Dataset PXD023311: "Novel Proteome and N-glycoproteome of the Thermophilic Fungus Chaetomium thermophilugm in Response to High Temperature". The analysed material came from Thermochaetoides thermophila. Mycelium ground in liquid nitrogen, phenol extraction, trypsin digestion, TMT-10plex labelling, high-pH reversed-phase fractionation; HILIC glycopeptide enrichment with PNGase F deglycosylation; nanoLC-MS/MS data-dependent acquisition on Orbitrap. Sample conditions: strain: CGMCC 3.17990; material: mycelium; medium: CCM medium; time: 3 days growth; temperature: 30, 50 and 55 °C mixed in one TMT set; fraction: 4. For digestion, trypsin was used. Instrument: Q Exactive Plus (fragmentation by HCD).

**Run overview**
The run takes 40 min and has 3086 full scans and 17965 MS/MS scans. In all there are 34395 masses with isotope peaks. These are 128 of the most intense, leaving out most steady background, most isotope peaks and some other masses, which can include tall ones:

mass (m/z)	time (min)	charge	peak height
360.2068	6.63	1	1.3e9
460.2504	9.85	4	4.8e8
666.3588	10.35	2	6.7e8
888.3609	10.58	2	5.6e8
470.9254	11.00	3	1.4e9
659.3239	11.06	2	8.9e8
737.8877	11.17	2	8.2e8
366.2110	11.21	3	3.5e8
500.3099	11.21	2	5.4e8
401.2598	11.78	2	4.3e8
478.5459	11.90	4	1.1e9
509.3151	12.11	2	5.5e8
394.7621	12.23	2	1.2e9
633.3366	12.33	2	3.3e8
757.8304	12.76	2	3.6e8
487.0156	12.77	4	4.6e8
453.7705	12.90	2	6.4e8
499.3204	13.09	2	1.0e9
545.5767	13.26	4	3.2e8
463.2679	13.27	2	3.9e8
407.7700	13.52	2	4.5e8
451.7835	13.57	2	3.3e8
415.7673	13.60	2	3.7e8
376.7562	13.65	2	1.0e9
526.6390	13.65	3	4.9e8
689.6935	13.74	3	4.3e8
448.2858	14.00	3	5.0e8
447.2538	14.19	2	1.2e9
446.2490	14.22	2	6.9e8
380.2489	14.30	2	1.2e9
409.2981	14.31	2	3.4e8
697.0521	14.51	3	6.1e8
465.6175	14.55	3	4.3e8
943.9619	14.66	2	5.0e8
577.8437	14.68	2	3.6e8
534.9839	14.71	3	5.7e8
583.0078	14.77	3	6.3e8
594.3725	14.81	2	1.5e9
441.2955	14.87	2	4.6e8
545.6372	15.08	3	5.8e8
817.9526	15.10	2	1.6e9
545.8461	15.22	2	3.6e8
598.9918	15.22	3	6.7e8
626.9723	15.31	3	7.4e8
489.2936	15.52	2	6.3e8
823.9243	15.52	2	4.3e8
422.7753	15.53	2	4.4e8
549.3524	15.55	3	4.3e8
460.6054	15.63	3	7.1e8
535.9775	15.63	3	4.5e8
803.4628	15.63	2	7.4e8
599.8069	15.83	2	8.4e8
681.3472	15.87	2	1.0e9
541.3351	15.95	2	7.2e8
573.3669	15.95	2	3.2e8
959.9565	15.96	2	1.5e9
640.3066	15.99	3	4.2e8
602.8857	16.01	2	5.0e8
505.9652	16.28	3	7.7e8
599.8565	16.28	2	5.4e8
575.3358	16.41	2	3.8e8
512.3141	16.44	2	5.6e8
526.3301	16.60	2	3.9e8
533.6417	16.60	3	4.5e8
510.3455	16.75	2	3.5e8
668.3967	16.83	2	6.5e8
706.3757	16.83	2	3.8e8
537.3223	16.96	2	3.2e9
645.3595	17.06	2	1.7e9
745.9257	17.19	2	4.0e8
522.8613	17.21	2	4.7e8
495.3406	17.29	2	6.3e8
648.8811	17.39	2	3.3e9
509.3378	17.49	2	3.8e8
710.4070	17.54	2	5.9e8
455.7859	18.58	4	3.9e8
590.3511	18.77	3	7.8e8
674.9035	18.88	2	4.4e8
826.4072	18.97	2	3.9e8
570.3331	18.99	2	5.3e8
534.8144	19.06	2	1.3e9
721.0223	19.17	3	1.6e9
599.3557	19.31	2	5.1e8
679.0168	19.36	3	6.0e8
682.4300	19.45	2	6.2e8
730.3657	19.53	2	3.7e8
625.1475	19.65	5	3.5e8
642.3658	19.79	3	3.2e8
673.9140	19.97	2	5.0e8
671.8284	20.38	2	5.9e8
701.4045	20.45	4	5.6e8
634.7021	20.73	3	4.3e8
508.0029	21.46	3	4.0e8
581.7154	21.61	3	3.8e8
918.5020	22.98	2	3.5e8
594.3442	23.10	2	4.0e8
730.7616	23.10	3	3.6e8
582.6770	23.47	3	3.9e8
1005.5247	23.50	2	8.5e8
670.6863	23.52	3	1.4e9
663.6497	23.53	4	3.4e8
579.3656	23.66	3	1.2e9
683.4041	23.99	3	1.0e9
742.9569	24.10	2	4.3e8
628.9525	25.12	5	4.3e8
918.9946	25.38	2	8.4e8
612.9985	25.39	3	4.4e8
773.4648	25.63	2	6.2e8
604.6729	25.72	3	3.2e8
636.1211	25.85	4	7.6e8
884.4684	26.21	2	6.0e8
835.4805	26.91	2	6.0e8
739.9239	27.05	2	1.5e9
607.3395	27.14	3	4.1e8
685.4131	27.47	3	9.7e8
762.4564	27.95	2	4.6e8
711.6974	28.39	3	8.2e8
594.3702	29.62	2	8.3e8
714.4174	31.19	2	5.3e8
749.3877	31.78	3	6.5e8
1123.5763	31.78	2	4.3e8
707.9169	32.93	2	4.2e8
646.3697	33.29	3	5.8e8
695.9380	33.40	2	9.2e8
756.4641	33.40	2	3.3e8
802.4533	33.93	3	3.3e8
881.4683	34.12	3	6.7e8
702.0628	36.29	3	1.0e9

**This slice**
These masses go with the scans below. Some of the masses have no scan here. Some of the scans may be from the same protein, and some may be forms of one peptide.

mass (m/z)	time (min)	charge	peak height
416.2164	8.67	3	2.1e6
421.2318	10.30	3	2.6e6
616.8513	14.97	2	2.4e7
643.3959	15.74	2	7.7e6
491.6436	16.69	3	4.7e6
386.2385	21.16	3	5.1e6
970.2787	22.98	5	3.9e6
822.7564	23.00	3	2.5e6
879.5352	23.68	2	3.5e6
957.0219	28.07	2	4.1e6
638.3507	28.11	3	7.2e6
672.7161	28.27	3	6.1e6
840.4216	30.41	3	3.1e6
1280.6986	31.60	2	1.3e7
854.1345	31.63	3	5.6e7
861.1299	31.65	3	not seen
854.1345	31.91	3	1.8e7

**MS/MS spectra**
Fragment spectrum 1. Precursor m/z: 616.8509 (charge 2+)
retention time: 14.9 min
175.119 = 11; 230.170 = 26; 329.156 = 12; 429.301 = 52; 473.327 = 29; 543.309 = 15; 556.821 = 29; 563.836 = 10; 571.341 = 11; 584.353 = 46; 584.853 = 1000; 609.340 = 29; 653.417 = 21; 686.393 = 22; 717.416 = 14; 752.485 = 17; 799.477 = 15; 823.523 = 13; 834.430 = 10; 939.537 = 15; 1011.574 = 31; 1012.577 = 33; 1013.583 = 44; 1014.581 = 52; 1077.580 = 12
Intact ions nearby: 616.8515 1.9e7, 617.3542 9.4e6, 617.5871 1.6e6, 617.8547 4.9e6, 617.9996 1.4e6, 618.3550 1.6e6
Annotated peaks:
175.119 → y1
230.170 → whole tag
329.156 → y4-NH3
584.853 → precursor-CH4SO++
653.417 → b5-CH4SO
686.393 → y8
717.416 → b5
752.485 → b6-CH4SO
799.477 → y9
823.523 → b7-CH4SO
Suggested sequence: [TMT6plex]-GM[Oxidation]IGIVAGGGR (90%)

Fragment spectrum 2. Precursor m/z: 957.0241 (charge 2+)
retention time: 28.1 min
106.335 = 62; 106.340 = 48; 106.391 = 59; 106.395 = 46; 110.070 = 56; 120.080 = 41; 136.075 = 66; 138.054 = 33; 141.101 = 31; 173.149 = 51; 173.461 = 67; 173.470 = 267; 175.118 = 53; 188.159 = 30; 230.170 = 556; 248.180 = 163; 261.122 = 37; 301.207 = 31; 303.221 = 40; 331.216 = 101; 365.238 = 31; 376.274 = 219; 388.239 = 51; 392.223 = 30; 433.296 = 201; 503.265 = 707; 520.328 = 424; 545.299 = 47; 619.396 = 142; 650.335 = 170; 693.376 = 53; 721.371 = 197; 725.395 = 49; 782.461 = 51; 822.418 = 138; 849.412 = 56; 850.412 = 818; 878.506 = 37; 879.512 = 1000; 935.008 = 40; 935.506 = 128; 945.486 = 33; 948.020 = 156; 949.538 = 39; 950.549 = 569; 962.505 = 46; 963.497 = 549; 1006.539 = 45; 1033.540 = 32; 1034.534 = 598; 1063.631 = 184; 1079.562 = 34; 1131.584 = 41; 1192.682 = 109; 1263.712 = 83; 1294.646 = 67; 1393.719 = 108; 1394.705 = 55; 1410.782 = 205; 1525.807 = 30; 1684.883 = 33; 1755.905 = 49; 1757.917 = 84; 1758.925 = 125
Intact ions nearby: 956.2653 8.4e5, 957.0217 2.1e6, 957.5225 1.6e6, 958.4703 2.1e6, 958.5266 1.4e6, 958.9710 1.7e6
Annotated peaks:
120.080 → imm(F)
136.075 → imm(Y)
230.170 → whole tag
261.122 → internal-PY
303.221 → a1
331.216 → b1
376.274 → y1
388.239 → b2
433.296 → y2
503.265 → b3
520.328 → y3
619.396 → y4
650.335 → b4
693.376 → a5
721.371 → b5
782.461 → y5
822.418 → a6
850.412 → b6
879.512 → y6
935.506 → a7
945.486 → b7-H2O
948.020 → precursor-H2O++
950.549 → y7
963.497 → b7
1006.539 → a8
1034.534 → b8
1063.631 → y8
1131.584 → b9
1192.682 → y9
1263.712 → y10
1294.646 → b10
1393.719 → b11
1410.782 → y11
1525.807 → y12
Suggested sequence: [TMT6plex]-TGDFAEIAPYVSGK[TMT6plex] (99%)

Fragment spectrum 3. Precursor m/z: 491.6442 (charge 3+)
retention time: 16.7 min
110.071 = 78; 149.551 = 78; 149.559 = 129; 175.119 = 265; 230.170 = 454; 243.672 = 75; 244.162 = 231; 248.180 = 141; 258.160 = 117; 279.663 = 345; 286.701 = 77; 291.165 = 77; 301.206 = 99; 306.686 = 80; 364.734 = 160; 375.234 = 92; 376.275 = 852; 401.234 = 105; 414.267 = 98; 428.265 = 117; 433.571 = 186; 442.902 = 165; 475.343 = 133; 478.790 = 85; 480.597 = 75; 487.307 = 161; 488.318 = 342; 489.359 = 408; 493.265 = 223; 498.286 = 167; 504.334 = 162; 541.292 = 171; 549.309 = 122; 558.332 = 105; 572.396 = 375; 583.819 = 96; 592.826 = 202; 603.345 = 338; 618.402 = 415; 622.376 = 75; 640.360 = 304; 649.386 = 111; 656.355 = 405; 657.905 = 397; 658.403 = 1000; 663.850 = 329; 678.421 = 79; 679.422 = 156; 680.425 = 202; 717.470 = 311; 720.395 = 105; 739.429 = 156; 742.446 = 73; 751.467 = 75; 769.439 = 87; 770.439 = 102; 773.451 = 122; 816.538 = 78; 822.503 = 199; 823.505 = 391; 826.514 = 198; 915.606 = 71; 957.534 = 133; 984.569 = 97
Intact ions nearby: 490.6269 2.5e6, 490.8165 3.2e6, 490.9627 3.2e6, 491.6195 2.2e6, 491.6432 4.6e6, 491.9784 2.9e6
Annotated peaks:
230.170 → whole tag
279.663 → b3++
376.275 → y1
428.265 → b6++
489.359 → y2
541.292 → b3-NH3
618.402 → y3
640.360 → b4-NH3
717.470 → y4
739.429 → b5-NH3
816.538 → y5
915.606 → y6
984.569 → b7
Suggested sequence: [TMT6plex]-GRDVVVELK[TMT6plex] (99%)

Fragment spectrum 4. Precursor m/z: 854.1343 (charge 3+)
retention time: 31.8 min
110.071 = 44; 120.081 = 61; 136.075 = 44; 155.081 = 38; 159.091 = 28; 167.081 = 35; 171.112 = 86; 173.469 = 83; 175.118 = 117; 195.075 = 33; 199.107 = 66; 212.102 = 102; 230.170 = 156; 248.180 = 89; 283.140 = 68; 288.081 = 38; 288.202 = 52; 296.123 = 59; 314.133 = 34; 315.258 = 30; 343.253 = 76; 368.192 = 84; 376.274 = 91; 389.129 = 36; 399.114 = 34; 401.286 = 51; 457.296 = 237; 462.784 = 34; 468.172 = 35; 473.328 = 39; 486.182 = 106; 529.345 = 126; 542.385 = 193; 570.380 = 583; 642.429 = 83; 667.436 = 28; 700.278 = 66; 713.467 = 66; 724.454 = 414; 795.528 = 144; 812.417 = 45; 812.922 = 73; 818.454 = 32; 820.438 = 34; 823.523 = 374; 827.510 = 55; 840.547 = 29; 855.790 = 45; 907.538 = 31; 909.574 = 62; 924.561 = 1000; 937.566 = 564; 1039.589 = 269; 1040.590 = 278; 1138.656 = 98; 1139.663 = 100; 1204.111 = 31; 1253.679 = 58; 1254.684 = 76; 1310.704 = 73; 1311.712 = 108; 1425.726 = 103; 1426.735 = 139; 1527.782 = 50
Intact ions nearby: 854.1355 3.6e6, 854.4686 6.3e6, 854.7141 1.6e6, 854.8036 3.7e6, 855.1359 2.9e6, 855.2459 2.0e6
Annotated peaks:
155.081 → internal-PG
171.112 → internal-PT-CO
175.118 → y1
199.107 → internal-PT
212.102 → internal-NP
230.170 → whole tag
283.140 → internal-PNA
288.081 → internal-N[Deamidated]GD
288.202 → y2
296.123 → internal-PTN[Deamidated]-H2O
314.133 → internal-PTN[Deamidated]
315.258 → a1
343.253 → b1
368.192 → internal-PGVN
389.129 → internal-TN[Deamidated]GD
401.286 → y3
457.296 → b2
462.784 → y8++
486.182 → internal-PTN[Deamidated]GD
529.345 → y4
542.385 → a3
570.380 → b3
642.429 → y5
667.436 → b4
713.467 → y6
724.454 → b5
795.528 → a6
812.417 → y15++
812.922 → y15++ M+1
823.523 → b6
827.510 → y7
907.538 → y8-NH3
909.574 → a7
924.561 → y8
937.566 → b7
1039.589 → y9
1040.590 → y9 M+1
1138.656 → y10
1139.663 → y10 M+1
1253.679 → y11
1254.684 → y11 M+1
1310.704 → y12
1311.712 → y12 M+1
1425.726 → y13
1426.735 → y13 M+1
Suggested sequence: [TMT6plex]-INLPGVNPTN[Deamidated]GDVDPNAIQILR (98%)

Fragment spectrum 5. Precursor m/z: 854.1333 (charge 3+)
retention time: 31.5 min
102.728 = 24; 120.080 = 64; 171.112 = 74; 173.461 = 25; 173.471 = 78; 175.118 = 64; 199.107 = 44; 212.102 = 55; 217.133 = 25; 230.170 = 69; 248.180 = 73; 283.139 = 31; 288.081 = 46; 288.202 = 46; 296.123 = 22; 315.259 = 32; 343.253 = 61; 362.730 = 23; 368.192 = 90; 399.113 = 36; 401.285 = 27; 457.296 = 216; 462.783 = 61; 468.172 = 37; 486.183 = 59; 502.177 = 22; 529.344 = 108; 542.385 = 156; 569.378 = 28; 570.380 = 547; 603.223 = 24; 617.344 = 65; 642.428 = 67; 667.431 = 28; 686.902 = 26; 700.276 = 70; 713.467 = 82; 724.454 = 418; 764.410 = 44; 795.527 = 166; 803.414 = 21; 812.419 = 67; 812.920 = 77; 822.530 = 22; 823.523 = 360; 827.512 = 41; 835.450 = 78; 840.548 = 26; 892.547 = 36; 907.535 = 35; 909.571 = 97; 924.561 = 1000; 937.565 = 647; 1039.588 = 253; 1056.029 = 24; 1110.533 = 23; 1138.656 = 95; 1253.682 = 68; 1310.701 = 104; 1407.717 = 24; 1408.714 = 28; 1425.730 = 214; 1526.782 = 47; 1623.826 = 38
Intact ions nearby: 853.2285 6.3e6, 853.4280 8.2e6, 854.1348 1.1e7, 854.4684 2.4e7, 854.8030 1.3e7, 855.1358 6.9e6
The same precursor as scan 4 and at about the same time. The peaks in common include scan 4's y8, y8++, y9, y10, y11, y12, y13 and y15++.
Annotated peaks:
171.112 → internal-PT-CO
175.118 → y1
199.107 → internal-PT
212.102 → internal-NP
230.170 → whole tag
283.139 → internal-PNA
288.081 → internal-N[Deamidated]GD
288.202 → y2
315.259 → a1
343.253 → b1
368.192 → internal-PGVN
401.285 → y3
457.296 → b2
462.783 → y8++
486.183 → internal-PTN[Deamidated]GD
529.344 → y4
542.385 → a3
570.380 → b3
642.428 → y5
667.431 → b4
713.467 → y6
724.454 → b5
795.527 → a6
803.414 → y15-H2O++
812.419 → y15++
812.920 → y15++ M+1
823.523 → b6
827.512 → y7
907.535 → y8-NH3
909.571 → a7
924.561 → y8
937.565 → b7
1039.588 → y9
1138.656 → y10
1253.682 → y11
1310.701 → y12
1407.717 → y13-H2O
1408.714 → y13-NH3
1425.730 → y13
1526.782 → y14
1623.826 → y15
Suggested sequence: [TMT6plex]-INLPGVNPTN[Deamidated]GDVDPNAIQILR (99%)

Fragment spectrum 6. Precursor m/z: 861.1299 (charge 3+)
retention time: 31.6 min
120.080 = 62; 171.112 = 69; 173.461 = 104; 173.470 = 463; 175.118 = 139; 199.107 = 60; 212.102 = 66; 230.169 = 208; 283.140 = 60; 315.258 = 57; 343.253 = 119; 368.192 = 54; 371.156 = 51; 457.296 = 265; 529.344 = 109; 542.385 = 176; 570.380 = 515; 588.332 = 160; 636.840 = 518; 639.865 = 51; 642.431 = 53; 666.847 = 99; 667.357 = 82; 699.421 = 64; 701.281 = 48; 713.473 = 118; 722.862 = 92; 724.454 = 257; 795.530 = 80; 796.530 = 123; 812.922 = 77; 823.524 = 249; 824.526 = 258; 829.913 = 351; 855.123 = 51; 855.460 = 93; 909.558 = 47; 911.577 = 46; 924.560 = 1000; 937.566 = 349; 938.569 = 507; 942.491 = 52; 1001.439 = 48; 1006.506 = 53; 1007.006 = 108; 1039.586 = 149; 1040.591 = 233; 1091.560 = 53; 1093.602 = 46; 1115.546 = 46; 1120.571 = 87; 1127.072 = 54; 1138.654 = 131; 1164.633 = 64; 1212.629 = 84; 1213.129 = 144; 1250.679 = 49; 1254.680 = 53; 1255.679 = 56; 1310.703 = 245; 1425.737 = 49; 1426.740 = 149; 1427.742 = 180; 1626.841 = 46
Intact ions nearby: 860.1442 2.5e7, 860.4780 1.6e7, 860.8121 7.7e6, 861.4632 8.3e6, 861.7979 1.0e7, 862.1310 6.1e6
Compared with scan 4, this peptide measures about 20.99 Da heavier. The peaks in common include that scan's b6, b7, y1, y4, y5, y8, y9 and y10.
Annotated peaks:
171.112 → internal-PT-CO
175.118 → y1
199.107 → internal-PT
212.102 → internal-NP
230.169 → whole tag
283.140 → internal-PNA
315.258 → a1
343.253 → b1
368.192 → internal-PGVN
457.296 → b2
529.344 → y4
542.385 → a3
570.380 → b3
642.431 → y5
666.847 → y12++
724.454 → b5
795.530 → a6
823.524 → b6
824.526 → b6 M+1
855.123 → precursor-H2O+++
855.460 → precursor-NH3+++
924.560 → y8
937.566 → b7
1006.506 → y19++
1007.006 → y19++ M+1
1039.586 → y9
1138.654 → y10
1425.737 → b12-H2O
Suggested sequence: [TMT6plex]-INLPGVNPTNGDVDPNAIQILR and a sodium ion in place of a proton (+21.982 Da), position not fixed by the fragments (90%)

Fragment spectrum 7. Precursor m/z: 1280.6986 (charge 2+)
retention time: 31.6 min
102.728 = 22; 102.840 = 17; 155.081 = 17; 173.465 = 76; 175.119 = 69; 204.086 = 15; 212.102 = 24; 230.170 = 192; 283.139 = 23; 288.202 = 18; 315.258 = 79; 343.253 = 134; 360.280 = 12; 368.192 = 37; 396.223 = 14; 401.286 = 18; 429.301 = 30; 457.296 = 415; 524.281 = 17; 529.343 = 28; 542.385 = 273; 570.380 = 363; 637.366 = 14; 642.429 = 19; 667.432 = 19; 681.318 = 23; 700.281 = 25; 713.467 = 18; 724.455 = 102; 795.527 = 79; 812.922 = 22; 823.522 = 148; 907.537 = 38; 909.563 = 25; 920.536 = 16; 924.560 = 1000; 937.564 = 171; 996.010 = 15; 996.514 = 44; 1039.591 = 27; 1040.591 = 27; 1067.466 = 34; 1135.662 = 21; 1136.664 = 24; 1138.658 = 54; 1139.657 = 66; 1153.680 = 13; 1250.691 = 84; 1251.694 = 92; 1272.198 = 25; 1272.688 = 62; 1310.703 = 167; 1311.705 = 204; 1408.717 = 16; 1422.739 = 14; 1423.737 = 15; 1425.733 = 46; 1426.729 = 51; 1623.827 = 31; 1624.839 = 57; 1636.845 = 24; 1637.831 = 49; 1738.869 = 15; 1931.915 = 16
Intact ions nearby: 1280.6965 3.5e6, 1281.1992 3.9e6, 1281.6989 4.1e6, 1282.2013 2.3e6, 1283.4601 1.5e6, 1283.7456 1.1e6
The same neutral mass as scan 4, in a different charge state and at about the same time. Shared peaks include scan 4's y4, y5, y6, y8, y9, y10, y12 and y13.
Annotated peaks:
155.081 → internal-PG
175.119 → y1
212.102 → internal-NP
230.170 → whole tag
283.139 → internal-PNA
288.202 → y2
315.258 → a1
343.253 → b1
368.192 → internal-PGVN
396.223 → internal-PNAI
401.286 → y3
429.301 → a2
457.296 → b2
524.281 → internal-PNAIQ
529.343 → y4
542.385 → a3
570.380 → b3
637.366 → internal-PNAIQI
642.429 → y5
667.432 → b4
713.467 → y6
724.455 → b5
795.527 → a6
823.522 → b6
907.537 → y8-NH3
909.563 → a7
920.536 → b7-NH3
924.560 → y8
937.564 → b7
996.010 → y19++
1039.591 → y9
1040.591 → y9 M+1
1135.662 → b9
1136.664 → b9 M+1
1138.658 → y10
1139.657 → y10 M+1
1250.691 → b10
1251.694 → b10 M+1
1310.703 → y12
1311.705 → y12 M+1
1422.739 → b12
1423.737 → b12 M+1
1425.733 → y13
1426.729 → y13 M+1
1623.827 → y15
1624.839 → y15 M+1
1636.845 → b14
Suggested sequence: [TMT6plex]-INLPGVNPTN[Deamidated]GDVDPNAIQILR (99%)

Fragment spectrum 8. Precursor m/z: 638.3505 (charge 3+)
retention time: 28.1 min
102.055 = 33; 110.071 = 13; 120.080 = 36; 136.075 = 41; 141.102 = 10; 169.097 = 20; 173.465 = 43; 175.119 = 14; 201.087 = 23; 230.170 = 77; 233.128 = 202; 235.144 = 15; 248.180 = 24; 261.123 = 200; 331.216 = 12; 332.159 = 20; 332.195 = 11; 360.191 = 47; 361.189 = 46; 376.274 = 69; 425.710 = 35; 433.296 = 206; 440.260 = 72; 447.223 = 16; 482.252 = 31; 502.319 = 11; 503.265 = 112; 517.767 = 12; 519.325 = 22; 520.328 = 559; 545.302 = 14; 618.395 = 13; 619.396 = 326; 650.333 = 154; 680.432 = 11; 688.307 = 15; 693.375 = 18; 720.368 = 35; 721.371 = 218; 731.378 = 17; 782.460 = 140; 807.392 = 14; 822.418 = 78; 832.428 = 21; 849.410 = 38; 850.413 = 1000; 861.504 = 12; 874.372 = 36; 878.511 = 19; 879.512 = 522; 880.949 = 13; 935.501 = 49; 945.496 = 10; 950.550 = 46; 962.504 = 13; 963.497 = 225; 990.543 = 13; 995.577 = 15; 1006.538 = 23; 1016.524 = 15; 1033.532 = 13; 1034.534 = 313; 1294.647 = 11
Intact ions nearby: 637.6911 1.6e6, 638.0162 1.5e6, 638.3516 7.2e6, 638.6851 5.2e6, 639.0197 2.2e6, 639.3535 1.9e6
The same neutral mass as scan 2, in a different charge state and at about the same time. Recurring here: that scan's b10, y1, y2, y3, y4, y5, y6 and y7.
Annotated peaks:
102.055 → imm(E)
120.080 → imm(F)
136.075 → imm(Y)
141.102 → internal-AP-CO
169.097 → internal-AP
201.087 → internal-AE
230.170 → whole tag
233.128 → internal-PY-CO
261.123 → internal-PY
331.216 → b1
332.159 → internal-APY
360.191 → internal-PYV
376.274 → y1
433.296 → y2
440.260 → y6++
447.223 → internal-PYVS
502.319 → y3-H2O
503.265 → b3
520.328 → y3
619.396 → y4
650.333 → b4
693.375 → a5
721.371 → b5
782.460 → y5
822.418 → a6
850.413 → b6
861.504 → y6-H2O
879.512 → y6
935.501 → a7
950.550 → y7
963.497 → b7
1006.538 → a8
1016.524 → b8-H2O
1034.534 → b8
1294.647 → b10
Suggested sequence: [TMT6plex]-TGDFAEIAPYVSGK[TMT6plex] (99%)

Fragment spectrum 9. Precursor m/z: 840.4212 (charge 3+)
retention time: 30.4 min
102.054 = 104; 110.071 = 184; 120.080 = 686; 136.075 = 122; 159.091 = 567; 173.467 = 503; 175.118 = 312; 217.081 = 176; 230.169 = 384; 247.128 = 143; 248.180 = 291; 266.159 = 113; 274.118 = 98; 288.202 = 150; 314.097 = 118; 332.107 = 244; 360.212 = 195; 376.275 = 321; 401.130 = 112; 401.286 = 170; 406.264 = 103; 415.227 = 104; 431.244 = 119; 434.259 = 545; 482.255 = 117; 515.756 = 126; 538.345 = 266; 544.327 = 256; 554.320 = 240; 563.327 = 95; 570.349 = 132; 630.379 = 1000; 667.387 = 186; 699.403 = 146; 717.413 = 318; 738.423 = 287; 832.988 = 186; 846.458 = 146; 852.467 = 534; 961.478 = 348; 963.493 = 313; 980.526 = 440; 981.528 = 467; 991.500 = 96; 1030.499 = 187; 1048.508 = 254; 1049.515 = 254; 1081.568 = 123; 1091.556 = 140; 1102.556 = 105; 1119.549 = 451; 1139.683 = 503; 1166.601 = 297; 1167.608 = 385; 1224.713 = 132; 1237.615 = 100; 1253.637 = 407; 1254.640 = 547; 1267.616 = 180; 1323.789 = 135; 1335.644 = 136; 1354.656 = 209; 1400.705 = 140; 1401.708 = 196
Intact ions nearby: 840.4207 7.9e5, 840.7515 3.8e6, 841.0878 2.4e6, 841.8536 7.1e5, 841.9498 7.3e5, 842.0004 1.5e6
Annotated peaks:
102.054 → imm(E)
110.071 → imm(H)
120.080 → imm(F)
159.091 → imm(W)
175.118 → y1
217.081 → internal-SE
230.169 → whole tag
274.118 → internal-SW
288.202 → y2
314.097 → internal-SED-H2O
332.107 → internal-SED
401.286 → y3
406.264 → a2
434.259 → b2
482.255 → y8-NH3++
538.345 → y4
630.379 → b4
667.387 → y5
699.403 → b5-H2O
717.413 → b5
738.423 → y6
846.458 → b6
852.467 → y7
961.478 → b7
963.493 → y8-NH3
980.526 → y8
981.528 → y8 M+1
1030.499 → b8-H2O
1048.508 → b8
1049.515 → b8 M+1
1091.556 → a9
1119.549 → b9
1166.601 → y9
1167.608 → y9 M+1
1253.637 → y10
1254.640 → y10 M+1
1335.644 → b11-H2O
1400.705 → y11
1401.708 → y11 M+1
Suggested sequence: [TMT6plex]-GFPVSEDSAFSWQNAEHILR (99%)

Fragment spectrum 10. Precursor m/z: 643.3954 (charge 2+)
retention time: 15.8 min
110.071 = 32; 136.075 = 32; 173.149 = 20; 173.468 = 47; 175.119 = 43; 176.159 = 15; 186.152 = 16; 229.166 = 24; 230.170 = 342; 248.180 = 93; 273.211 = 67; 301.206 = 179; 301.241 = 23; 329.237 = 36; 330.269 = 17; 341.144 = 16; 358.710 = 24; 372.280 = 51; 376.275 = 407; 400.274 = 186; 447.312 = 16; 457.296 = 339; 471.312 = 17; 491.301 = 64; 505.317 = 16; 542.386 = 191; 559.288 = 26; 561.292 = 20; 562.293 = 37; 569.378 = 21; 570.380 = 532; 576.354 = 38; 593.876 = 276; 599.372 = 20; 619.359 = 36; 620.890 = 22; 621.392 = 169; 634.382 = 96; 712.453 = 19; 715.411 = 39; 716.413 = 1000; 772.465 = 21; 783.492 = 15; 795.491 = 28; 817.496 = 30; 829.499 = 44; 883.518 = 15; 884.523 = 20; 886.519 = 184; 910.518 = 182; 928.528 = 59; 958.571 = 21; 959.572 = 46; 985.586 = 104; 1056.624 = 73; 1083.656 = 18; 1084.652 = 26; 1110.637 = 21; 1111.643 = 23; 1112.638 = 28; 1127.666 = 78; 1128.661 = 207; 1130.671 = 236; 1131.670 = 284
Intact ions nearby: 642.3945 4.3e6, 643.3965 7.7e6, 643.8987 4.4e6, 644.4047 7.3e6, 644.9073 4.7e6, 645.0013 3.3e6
Annotated peaks:
230.170 → whole tag
273.211 → a1
301.206 → b1
341.144 → internal-PQD
358.710 → y4++
372.280 → a2
376.275 → y1
400.274 → b2
457.296 → b3
491.301 → y2
542.386 → a4
570.380 → b4
619.359 → y3
716.413 → y4
795.491 → b6
829.499 → y5
886.519 → y6
910.518 → b7
985.586 → y7
Suggested sequence: [TMT6plex]-AVGIPQDK[TMT6plex] (99%)

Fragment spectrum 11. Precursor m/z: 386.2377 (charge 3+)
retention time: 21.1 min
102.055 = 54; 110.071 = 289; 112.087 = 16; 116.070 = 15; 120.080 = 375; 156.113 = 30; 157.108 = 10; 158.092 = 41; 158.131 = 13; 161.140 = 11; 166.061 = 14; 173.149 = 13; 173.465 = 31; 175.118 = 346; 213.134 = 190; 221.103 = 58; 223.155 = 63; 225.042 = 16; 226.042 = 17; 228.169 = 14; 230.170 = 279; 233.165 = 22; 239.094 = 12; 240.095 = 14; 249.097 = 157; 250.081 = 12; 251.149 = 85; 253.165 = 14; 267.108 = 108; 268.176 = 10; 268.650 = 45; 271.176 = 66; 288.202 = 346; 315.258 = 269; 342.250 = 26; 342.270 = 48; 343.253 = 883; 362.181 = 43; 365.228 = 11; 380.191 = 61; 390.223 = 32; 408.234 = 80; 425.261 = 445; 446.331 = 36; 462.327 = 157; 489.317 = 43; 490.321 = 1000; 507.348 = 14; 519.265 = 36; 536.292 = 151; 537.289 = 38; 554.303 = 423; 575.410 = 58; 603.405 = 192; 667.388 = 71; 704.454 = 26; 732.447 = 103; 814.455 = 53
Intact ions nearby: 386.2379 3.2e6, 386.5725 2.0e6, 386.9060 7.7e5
Annotated peaks:
102.055 → imm(E)
110.071 → imm(H)
112.087 → imm(R-NH3)
120.080 → imm(F)
157.108 → y1-H2O
158.092 → y1-NH3
175.118 → y1
213.134 → y3++
223.155 → internal-HL-CO
230.170 → whole tag
249.097 → internal-EH-H2O
251.149 → internal-HL
267.108 → internal-EH
268.650 → y4-H2O++
271.176 → y2-NH3
288.202 → y2
315.258 → a1
343.253 → b1
362.181 → internal-IEH-H2O
380.191 → internal-IEH
408.234 → y3-NH3
425.261 → y3
462.327 → a2
490.321 → b2
536.292 → y4-H2O
554.303 → y4
575.410 → a3
603.405 → b3
667.388 → y5
704.454 → a4
732.447 → b4
814.455 → y6
Suggested sequence: [TMT6plex]-IFIEHLR (50%) / [TMT6plex]-LFLEHIR (50%)
I/L variants: identical fragment masses.

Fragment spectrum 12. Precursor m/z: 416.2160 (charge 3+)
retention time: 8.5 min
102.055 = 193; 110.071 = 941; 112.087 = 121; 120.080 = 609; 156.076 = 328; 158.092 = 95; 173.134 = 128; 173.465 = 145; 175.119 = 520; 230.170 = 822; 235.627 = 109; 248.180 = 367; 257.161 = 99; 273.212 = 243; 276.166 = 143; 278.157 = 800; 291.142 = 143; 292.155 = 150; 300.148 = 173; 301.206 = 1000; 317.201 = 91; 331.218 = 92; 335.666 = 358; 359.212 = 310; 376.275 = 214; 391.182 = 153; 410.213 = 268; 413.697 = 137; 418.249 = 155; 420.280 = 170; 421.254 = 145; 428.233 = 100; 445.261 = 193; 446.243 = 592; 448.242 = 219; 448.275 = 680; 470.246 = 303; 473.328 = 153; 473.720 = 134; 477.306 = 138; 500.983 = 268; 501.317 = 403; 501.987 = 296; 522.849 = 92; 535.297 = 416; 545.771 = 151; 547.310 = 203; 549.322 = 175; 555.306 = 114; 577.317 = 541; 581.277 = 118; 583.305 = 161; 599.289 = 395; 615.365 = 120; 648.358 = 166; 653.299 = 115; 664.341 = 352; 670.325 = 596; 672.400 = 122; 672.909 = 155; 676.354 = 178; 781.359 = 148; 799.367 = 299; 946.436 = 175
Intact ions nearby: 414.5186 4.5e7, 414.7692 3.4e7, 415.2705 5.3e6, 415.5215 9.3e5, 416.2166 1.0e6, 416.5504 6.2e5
Annotated peaks:
102.055 → imm(E)
110.071 → imm(H)
112.087 → imm(R-NH3)
120.080 → imm(F)
158.092 → y1-NH3
175.119 → y1
230.170 → whole tag
257.161 → y2-NH3
292.155 → b3++
331.218 → a1
359.212 → b1
410.213 → precursor-H2O+++
413.697 → b5++
418.249 → a2
421.254 → y3
428.233 → b2-H2O
446.243 → b2
535.297 → y4
555.306 → a3
583.305 → b3
664.341 → y5
Suggested sequence: [TMT6plex]-ESHENFVR (90%)

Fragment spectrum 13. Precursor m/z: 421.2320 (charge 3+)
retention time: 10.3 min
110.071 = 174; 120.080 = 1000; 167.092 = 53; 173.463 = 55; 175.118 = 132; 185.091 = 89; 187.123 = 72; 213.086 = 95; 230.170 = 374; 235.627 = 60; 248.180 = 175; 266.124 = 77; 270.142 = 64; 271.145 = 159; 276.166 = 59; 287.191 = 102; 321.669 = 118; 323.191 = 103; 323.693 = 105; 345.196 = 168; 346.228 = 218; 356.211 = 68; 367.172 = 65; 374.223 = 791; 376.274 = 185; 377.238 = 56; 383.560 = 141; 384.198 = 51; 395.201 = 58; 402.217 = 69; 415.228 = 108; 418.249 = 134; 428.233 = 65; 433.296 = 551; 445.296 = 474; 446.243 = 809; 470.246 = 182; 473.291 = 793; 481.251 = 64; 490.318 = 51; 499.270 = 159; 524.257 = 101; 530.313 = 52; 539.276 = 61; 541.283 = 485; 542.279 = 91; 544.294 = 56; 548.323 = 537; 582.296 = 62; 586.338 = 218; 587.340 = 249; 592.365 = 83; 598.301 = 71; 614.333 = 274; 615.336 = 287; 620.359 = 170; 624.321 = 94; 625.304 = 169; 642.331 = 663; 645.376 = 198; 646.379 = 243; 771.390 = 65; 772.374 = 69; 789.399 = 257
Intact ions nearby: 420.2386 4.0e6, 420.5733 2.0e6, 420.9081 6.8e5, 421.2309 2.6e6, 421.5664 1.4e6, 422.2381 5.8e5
Annotated peaks:
110.071 → imm(H)
120.080 → imm(F)
175.118 → y1
230.170 → whole tag
235.627 → y3++
266.124 → internal-AH[Carbamidomethyl]
271.145 → y4++
276.166 → y2
287.191 → b1
321.669 → y5++
346.228 → a2
356.211 → b2-H2O
367.172 → internal-TAH[Carbamidomethyl]
374.223 → b2
395.201 → y6++
415.228 → precursor-H2O+++
445.296 → a3
470.246 → y3
473.291 → b3
524.257 → y4-NH3
541.283 → y4
544.294 → b8++
592.365 → a4
620.359 → b4
624.321 → y5-H2O
625.304 → y5-NH3
642.331 → y5
771.390 → y6-H2O
772.374 → y6-NH3
789.399 → y6
Suggested sequence: [TMT6plex]-GSVFTAH[Carbamidomethyl]TR (90%)

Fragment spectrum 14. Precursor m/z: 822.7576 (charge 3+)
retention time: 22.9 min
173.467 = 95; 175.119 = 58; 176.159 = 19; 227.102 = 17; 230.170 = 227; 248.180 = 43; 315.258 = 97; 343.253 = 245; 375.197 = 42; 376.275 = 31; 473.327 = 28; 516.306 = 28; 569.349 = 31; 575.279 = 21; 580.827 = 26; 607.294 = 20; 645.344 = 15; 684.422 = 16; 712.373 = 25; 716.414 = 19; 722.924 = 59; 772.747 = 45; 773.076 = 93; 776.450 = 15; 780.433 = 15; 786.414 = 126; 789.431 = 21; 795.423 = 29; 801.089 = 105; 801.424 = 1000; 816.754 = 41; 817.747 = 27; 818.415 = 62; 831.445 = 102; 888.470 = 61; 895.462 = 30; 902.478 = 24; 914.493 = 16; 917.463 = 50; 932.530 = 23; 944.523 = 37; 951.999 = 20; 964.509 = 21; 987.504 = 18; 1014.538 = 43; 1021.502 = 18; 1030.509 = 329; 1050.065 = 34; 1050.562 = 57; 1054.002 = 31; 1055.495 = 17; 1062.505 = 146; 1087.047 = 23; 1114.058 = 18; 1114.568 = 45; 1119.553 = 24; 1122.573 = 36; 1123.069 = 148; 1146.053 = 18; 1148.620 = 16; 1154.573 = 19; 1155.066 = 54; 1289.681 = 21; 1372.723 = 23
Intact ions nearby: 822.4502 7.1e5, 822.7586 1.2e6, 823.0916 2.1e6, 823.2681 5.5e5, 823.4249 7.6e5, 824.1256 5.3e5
Annotated peaks:
175.119 → y1
230.170 → whole tag
315.258 → a1
343.253 → b1
375.197 → y3
516.306 → y7++
569.349 → b3
575.279 → y5
580.827 → y8++
645.344 → y9++
716.414 → b4
786.414 → y12-CH4SO++
801.424 → precursor-CH4SO+++
816.754 → precursor-H2O+++
818.415 → y12++
831.445 → b5
902.478 → b6
932.530 → y6
1030.509 → y16-CH4SO++
1054.002 → y16-NH3++
1062.505 → y16++
1289.681 → y9
1372.723 → y10-CH4SO
Suggested sequence: [TMT6plex]-LPEFDAQM[Oxidation]EEVK[TMT6plex]AEAER (99%)

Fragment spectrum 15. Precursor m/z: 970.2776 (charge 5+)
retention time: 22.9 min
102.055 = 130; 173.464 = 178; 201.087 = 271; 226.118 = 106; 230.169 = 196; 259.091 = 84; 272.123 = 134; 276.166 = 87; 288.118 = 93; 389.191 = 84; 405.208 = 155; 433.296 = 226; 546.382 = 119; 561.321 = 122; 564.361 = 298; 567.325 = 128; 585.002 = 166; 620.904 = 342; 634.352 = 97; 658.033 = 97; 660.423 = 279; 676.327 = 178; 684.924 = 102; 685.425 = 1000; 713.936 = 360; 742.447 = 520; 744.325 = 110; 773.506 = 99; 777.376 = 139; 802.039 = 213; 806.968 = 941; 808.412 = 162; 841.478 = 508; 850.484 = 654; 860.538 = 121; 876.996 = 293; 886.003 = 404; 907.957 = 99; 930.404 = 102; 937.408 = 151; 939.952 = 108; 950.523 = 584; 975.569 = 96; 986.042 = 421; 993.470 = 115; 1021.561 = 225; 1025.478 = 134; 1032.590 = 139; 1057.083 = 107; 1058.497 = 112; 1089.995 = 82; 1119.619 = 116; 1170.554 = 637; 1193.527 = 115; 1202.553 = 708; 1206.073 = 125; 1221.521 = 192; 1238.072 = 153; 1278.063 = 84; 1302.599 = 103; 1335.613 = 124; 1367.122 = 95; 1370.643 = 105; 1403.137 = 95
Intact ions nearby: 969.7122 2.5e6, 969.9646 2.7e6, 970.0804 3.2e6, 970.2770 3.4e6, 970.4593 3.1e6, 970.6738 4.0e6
Annotated peaks:
102.055 → imm(E)
201.087 → internal-EA
226.118 → internal-PQ
230.169 → whole tag
259.091 → internal-EE
272.123 → internal-AEA
276.166 → y2
288.118 → internal-ESA
405.208 → y3
564.361 → b6++
620.904 → b7++
685.425 → b8++
713.936 → b9++
742.447 → b10++
744.325 → y6
802.039 → y19+++
806.968 → b11++
841.478 → b12-H2O++
850.484 → b12++
876.996 → b13-H2O++
886.003 → b13++
930.404 → y7
950.523 → b14++
986.042 → b15++
1021.561 → b16++
1025.478 → y16++
1057.083 → b17++
1089.995 → y17++
1170.554 → y19-CH4SO++
1202.553 → y19++
1206.073 → y20-CH4SO++
1238.072 → y20++
1302.599 → y21++
1367.122 → y22++
Suggested sequence: [TMT6plex]-K[TMT6plex]LEALNLEGGESAEAAAEEAPQEGDM[Oxidation]DK[TMT6plex]GTGIWSHDETR picked at isotope +2 (99%)

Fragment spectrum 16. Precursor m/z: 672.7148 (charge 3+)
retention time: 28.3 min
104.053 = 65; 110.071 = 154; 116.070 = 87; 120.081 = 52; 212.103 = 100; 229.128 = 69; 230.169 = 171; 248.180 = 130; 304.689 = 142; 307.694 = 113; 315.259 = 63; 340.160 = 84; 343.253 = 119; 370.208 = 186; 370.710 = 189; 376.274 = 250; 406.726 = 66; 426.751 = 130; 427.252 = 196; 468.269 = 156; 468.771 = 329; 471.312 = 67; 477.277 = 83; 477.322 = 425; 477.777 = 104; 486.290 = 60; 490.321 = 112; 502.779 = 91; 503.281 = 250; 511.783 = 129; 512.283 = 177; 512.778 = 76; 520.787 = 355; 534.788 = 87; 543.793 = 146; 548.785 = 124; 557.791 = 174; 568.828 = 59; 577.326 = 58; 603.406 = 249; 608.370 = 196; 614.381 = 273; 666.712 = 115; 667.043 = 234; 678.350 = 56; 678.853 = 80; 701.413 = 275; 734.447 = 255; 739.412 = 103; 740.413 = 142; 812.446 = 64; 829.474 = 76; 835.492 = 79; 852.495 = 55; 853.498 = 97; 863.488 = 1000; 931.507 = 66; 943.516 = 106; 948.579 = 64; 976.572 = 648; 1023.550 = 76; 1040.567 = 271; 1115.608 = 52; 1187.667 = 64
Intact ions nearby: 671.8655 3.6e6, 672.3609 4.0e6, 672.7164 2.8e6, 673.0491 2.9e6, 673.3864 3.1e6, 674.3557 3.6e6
Annotated peaks:
104.053 → imm(M)
110.071 → imm(H)
120.081 → imm(F)
212.103 → internal-PN
230.169 → whole tag
307.694 → y3++
315.259 → a1
340.160 → internal-PNQ
343.253 → b1
376.274 → y1
406.726 → y5-NH3++
477.322 → y2
490.321 → b2
511.783 → y7-H2O++
520.787 → y7++
577.326 → y8++
603.406 → b3
614.381 → y3
666.712 → precursor-H2O+++
667.043 → precursor-NH3+++
701.413 → y4
734.447 → b4
812.446 → y5-NH3
829.474 → y5
835.492 → a5
863.488 → b5
943.516 → y6
948.579 → a6
976.572 → b6
1040.567 → y7
1187.667 → b8
Suggested sequence: [TMT6plex]-IFLMELPNQSHTK[TMT6plex] (99%)

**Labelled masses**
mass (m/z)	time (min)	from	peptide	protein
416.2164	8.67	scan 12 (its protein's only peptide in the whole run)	[TMT6plex]-ESHENFVR	Uncharacterized protein (G0SG75) (rests on one peptide)
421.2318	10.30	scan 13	[TMT6plex]-GSVFTAH[Carbamidomethyl]TR	60S ribosomal protein L2-like protein (G0S4P8)
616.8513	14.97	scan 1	[TMT6plex]-GM[Oxidation]IGIVAGGGR	60S ribosomal protein L2-like protein (G0S4P8)
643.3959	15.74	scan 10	[TMT6plex]-AVGIPQDK[TMT6plex]	Phenylacetyl-CoA ligase-like protein (G0RZZ9)
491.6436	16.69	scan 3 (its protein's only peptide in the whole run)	[TMT6plex]-GRDVVVELK[TMT6plex]	Nuclear movement protein nudC (G0SF47) (rests on one peptide)
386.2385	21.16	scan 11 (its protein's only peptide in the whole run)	[TMT6plex]-IFIEHLR (I or L uncertain)	Spt20-like SEP domain-containing protein (G0RYM2) (rests on one peptide)
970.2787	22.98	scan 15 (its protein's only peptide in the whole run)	[TMT6plex]-K[TMT6plex]LEALNLEGGESAEAAAEEAPQEGDM[Oxidation]DK[TMT6plex]GTGIWSHDETR picked at isotope +2	Initiation factor 2 beta-like protein (G0SDC3) (rests on one peptide)
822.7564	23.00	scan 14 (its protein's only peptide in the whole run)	[TMT6plex]-LPEFDAQM[Oxidation]EEVK[TMT6plex]AEAER	Homoserine dehydrogenase (G0S8X8) (rests on one peptide)
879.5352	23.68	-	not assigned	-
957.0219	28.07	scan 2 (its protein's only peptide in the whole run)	[TMT6plex]-TGDFAEIAPYVSGK[TMT6plex]	Uncharacterized protein (G0SAI5) (rests on one peptide)
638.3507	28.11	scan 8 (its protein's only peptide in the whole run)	[TMT6plex]-TGDFAEIAPYVSGK[TMT6plex]	Uncharacterized protein (G0SAI5) (rests on one peptide)
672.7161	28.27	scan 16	[TMT6plex]-IFLMELPNQSHTK[TMT6plex]	Phenylacetyl-CoA ligase-like protein (G0RZZ9)
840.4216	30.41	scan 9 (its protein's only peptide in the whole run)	[TMT6plex]-GFPVSEDSAFSWQNAEHILR	Gamma-glutamyltransferase-like protein (G0SFE7) (rests on one peptide)
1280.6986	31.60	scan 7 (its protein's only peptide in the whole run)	[TMT6plex]-INLPGVNPTN[Deamidated]GDVDPNAIQILR	Ubiquitin conjugating enzyme-like protein (G0SAC0) (rests on one peptide)
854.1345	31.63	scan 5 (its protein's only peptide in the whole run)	[TMT6plex]-INLPGVNPTN[Deamidated]GDVDPNAIQILR	Ubiquitin conjugating enzyme-like protein (G0SAC0) (rests on one peptide)
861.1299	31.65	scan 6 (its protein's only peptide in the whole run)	[TMT6plex]-INLPGVNPTNGDVDPNAIQILR + a sodium ion in place of a proton (+21.982 Da) (site open)	Ubiquitin conjugating enzyme-like protein (G0SAC0) (rests on one peptide)
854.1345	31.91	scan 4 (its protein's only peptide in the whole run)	[TMT6plex]-INLPGVNPTN[Deamidated]GDVDPNAIQILR	Ubiquitin conjugating enzyme-like protein (G0SAC0) (rests on one peptide)

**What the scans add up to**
- Scans 1 and 13: 2 peptides of 60S ribosomal protein L2-like protein (CTHT_0023090, G0S4P8, Chaetomium thermophilum). These scans cover residues 13-21 and 164-174 of its 254 residues.
- Scans 10 and 16: 2 peptides of Phenylacetyl-CoA ligase-like protein (CTHT_0008210, G0RZZ9, Chaetomium thermophilum). These scans cover residues 147-167 of its 577 residues.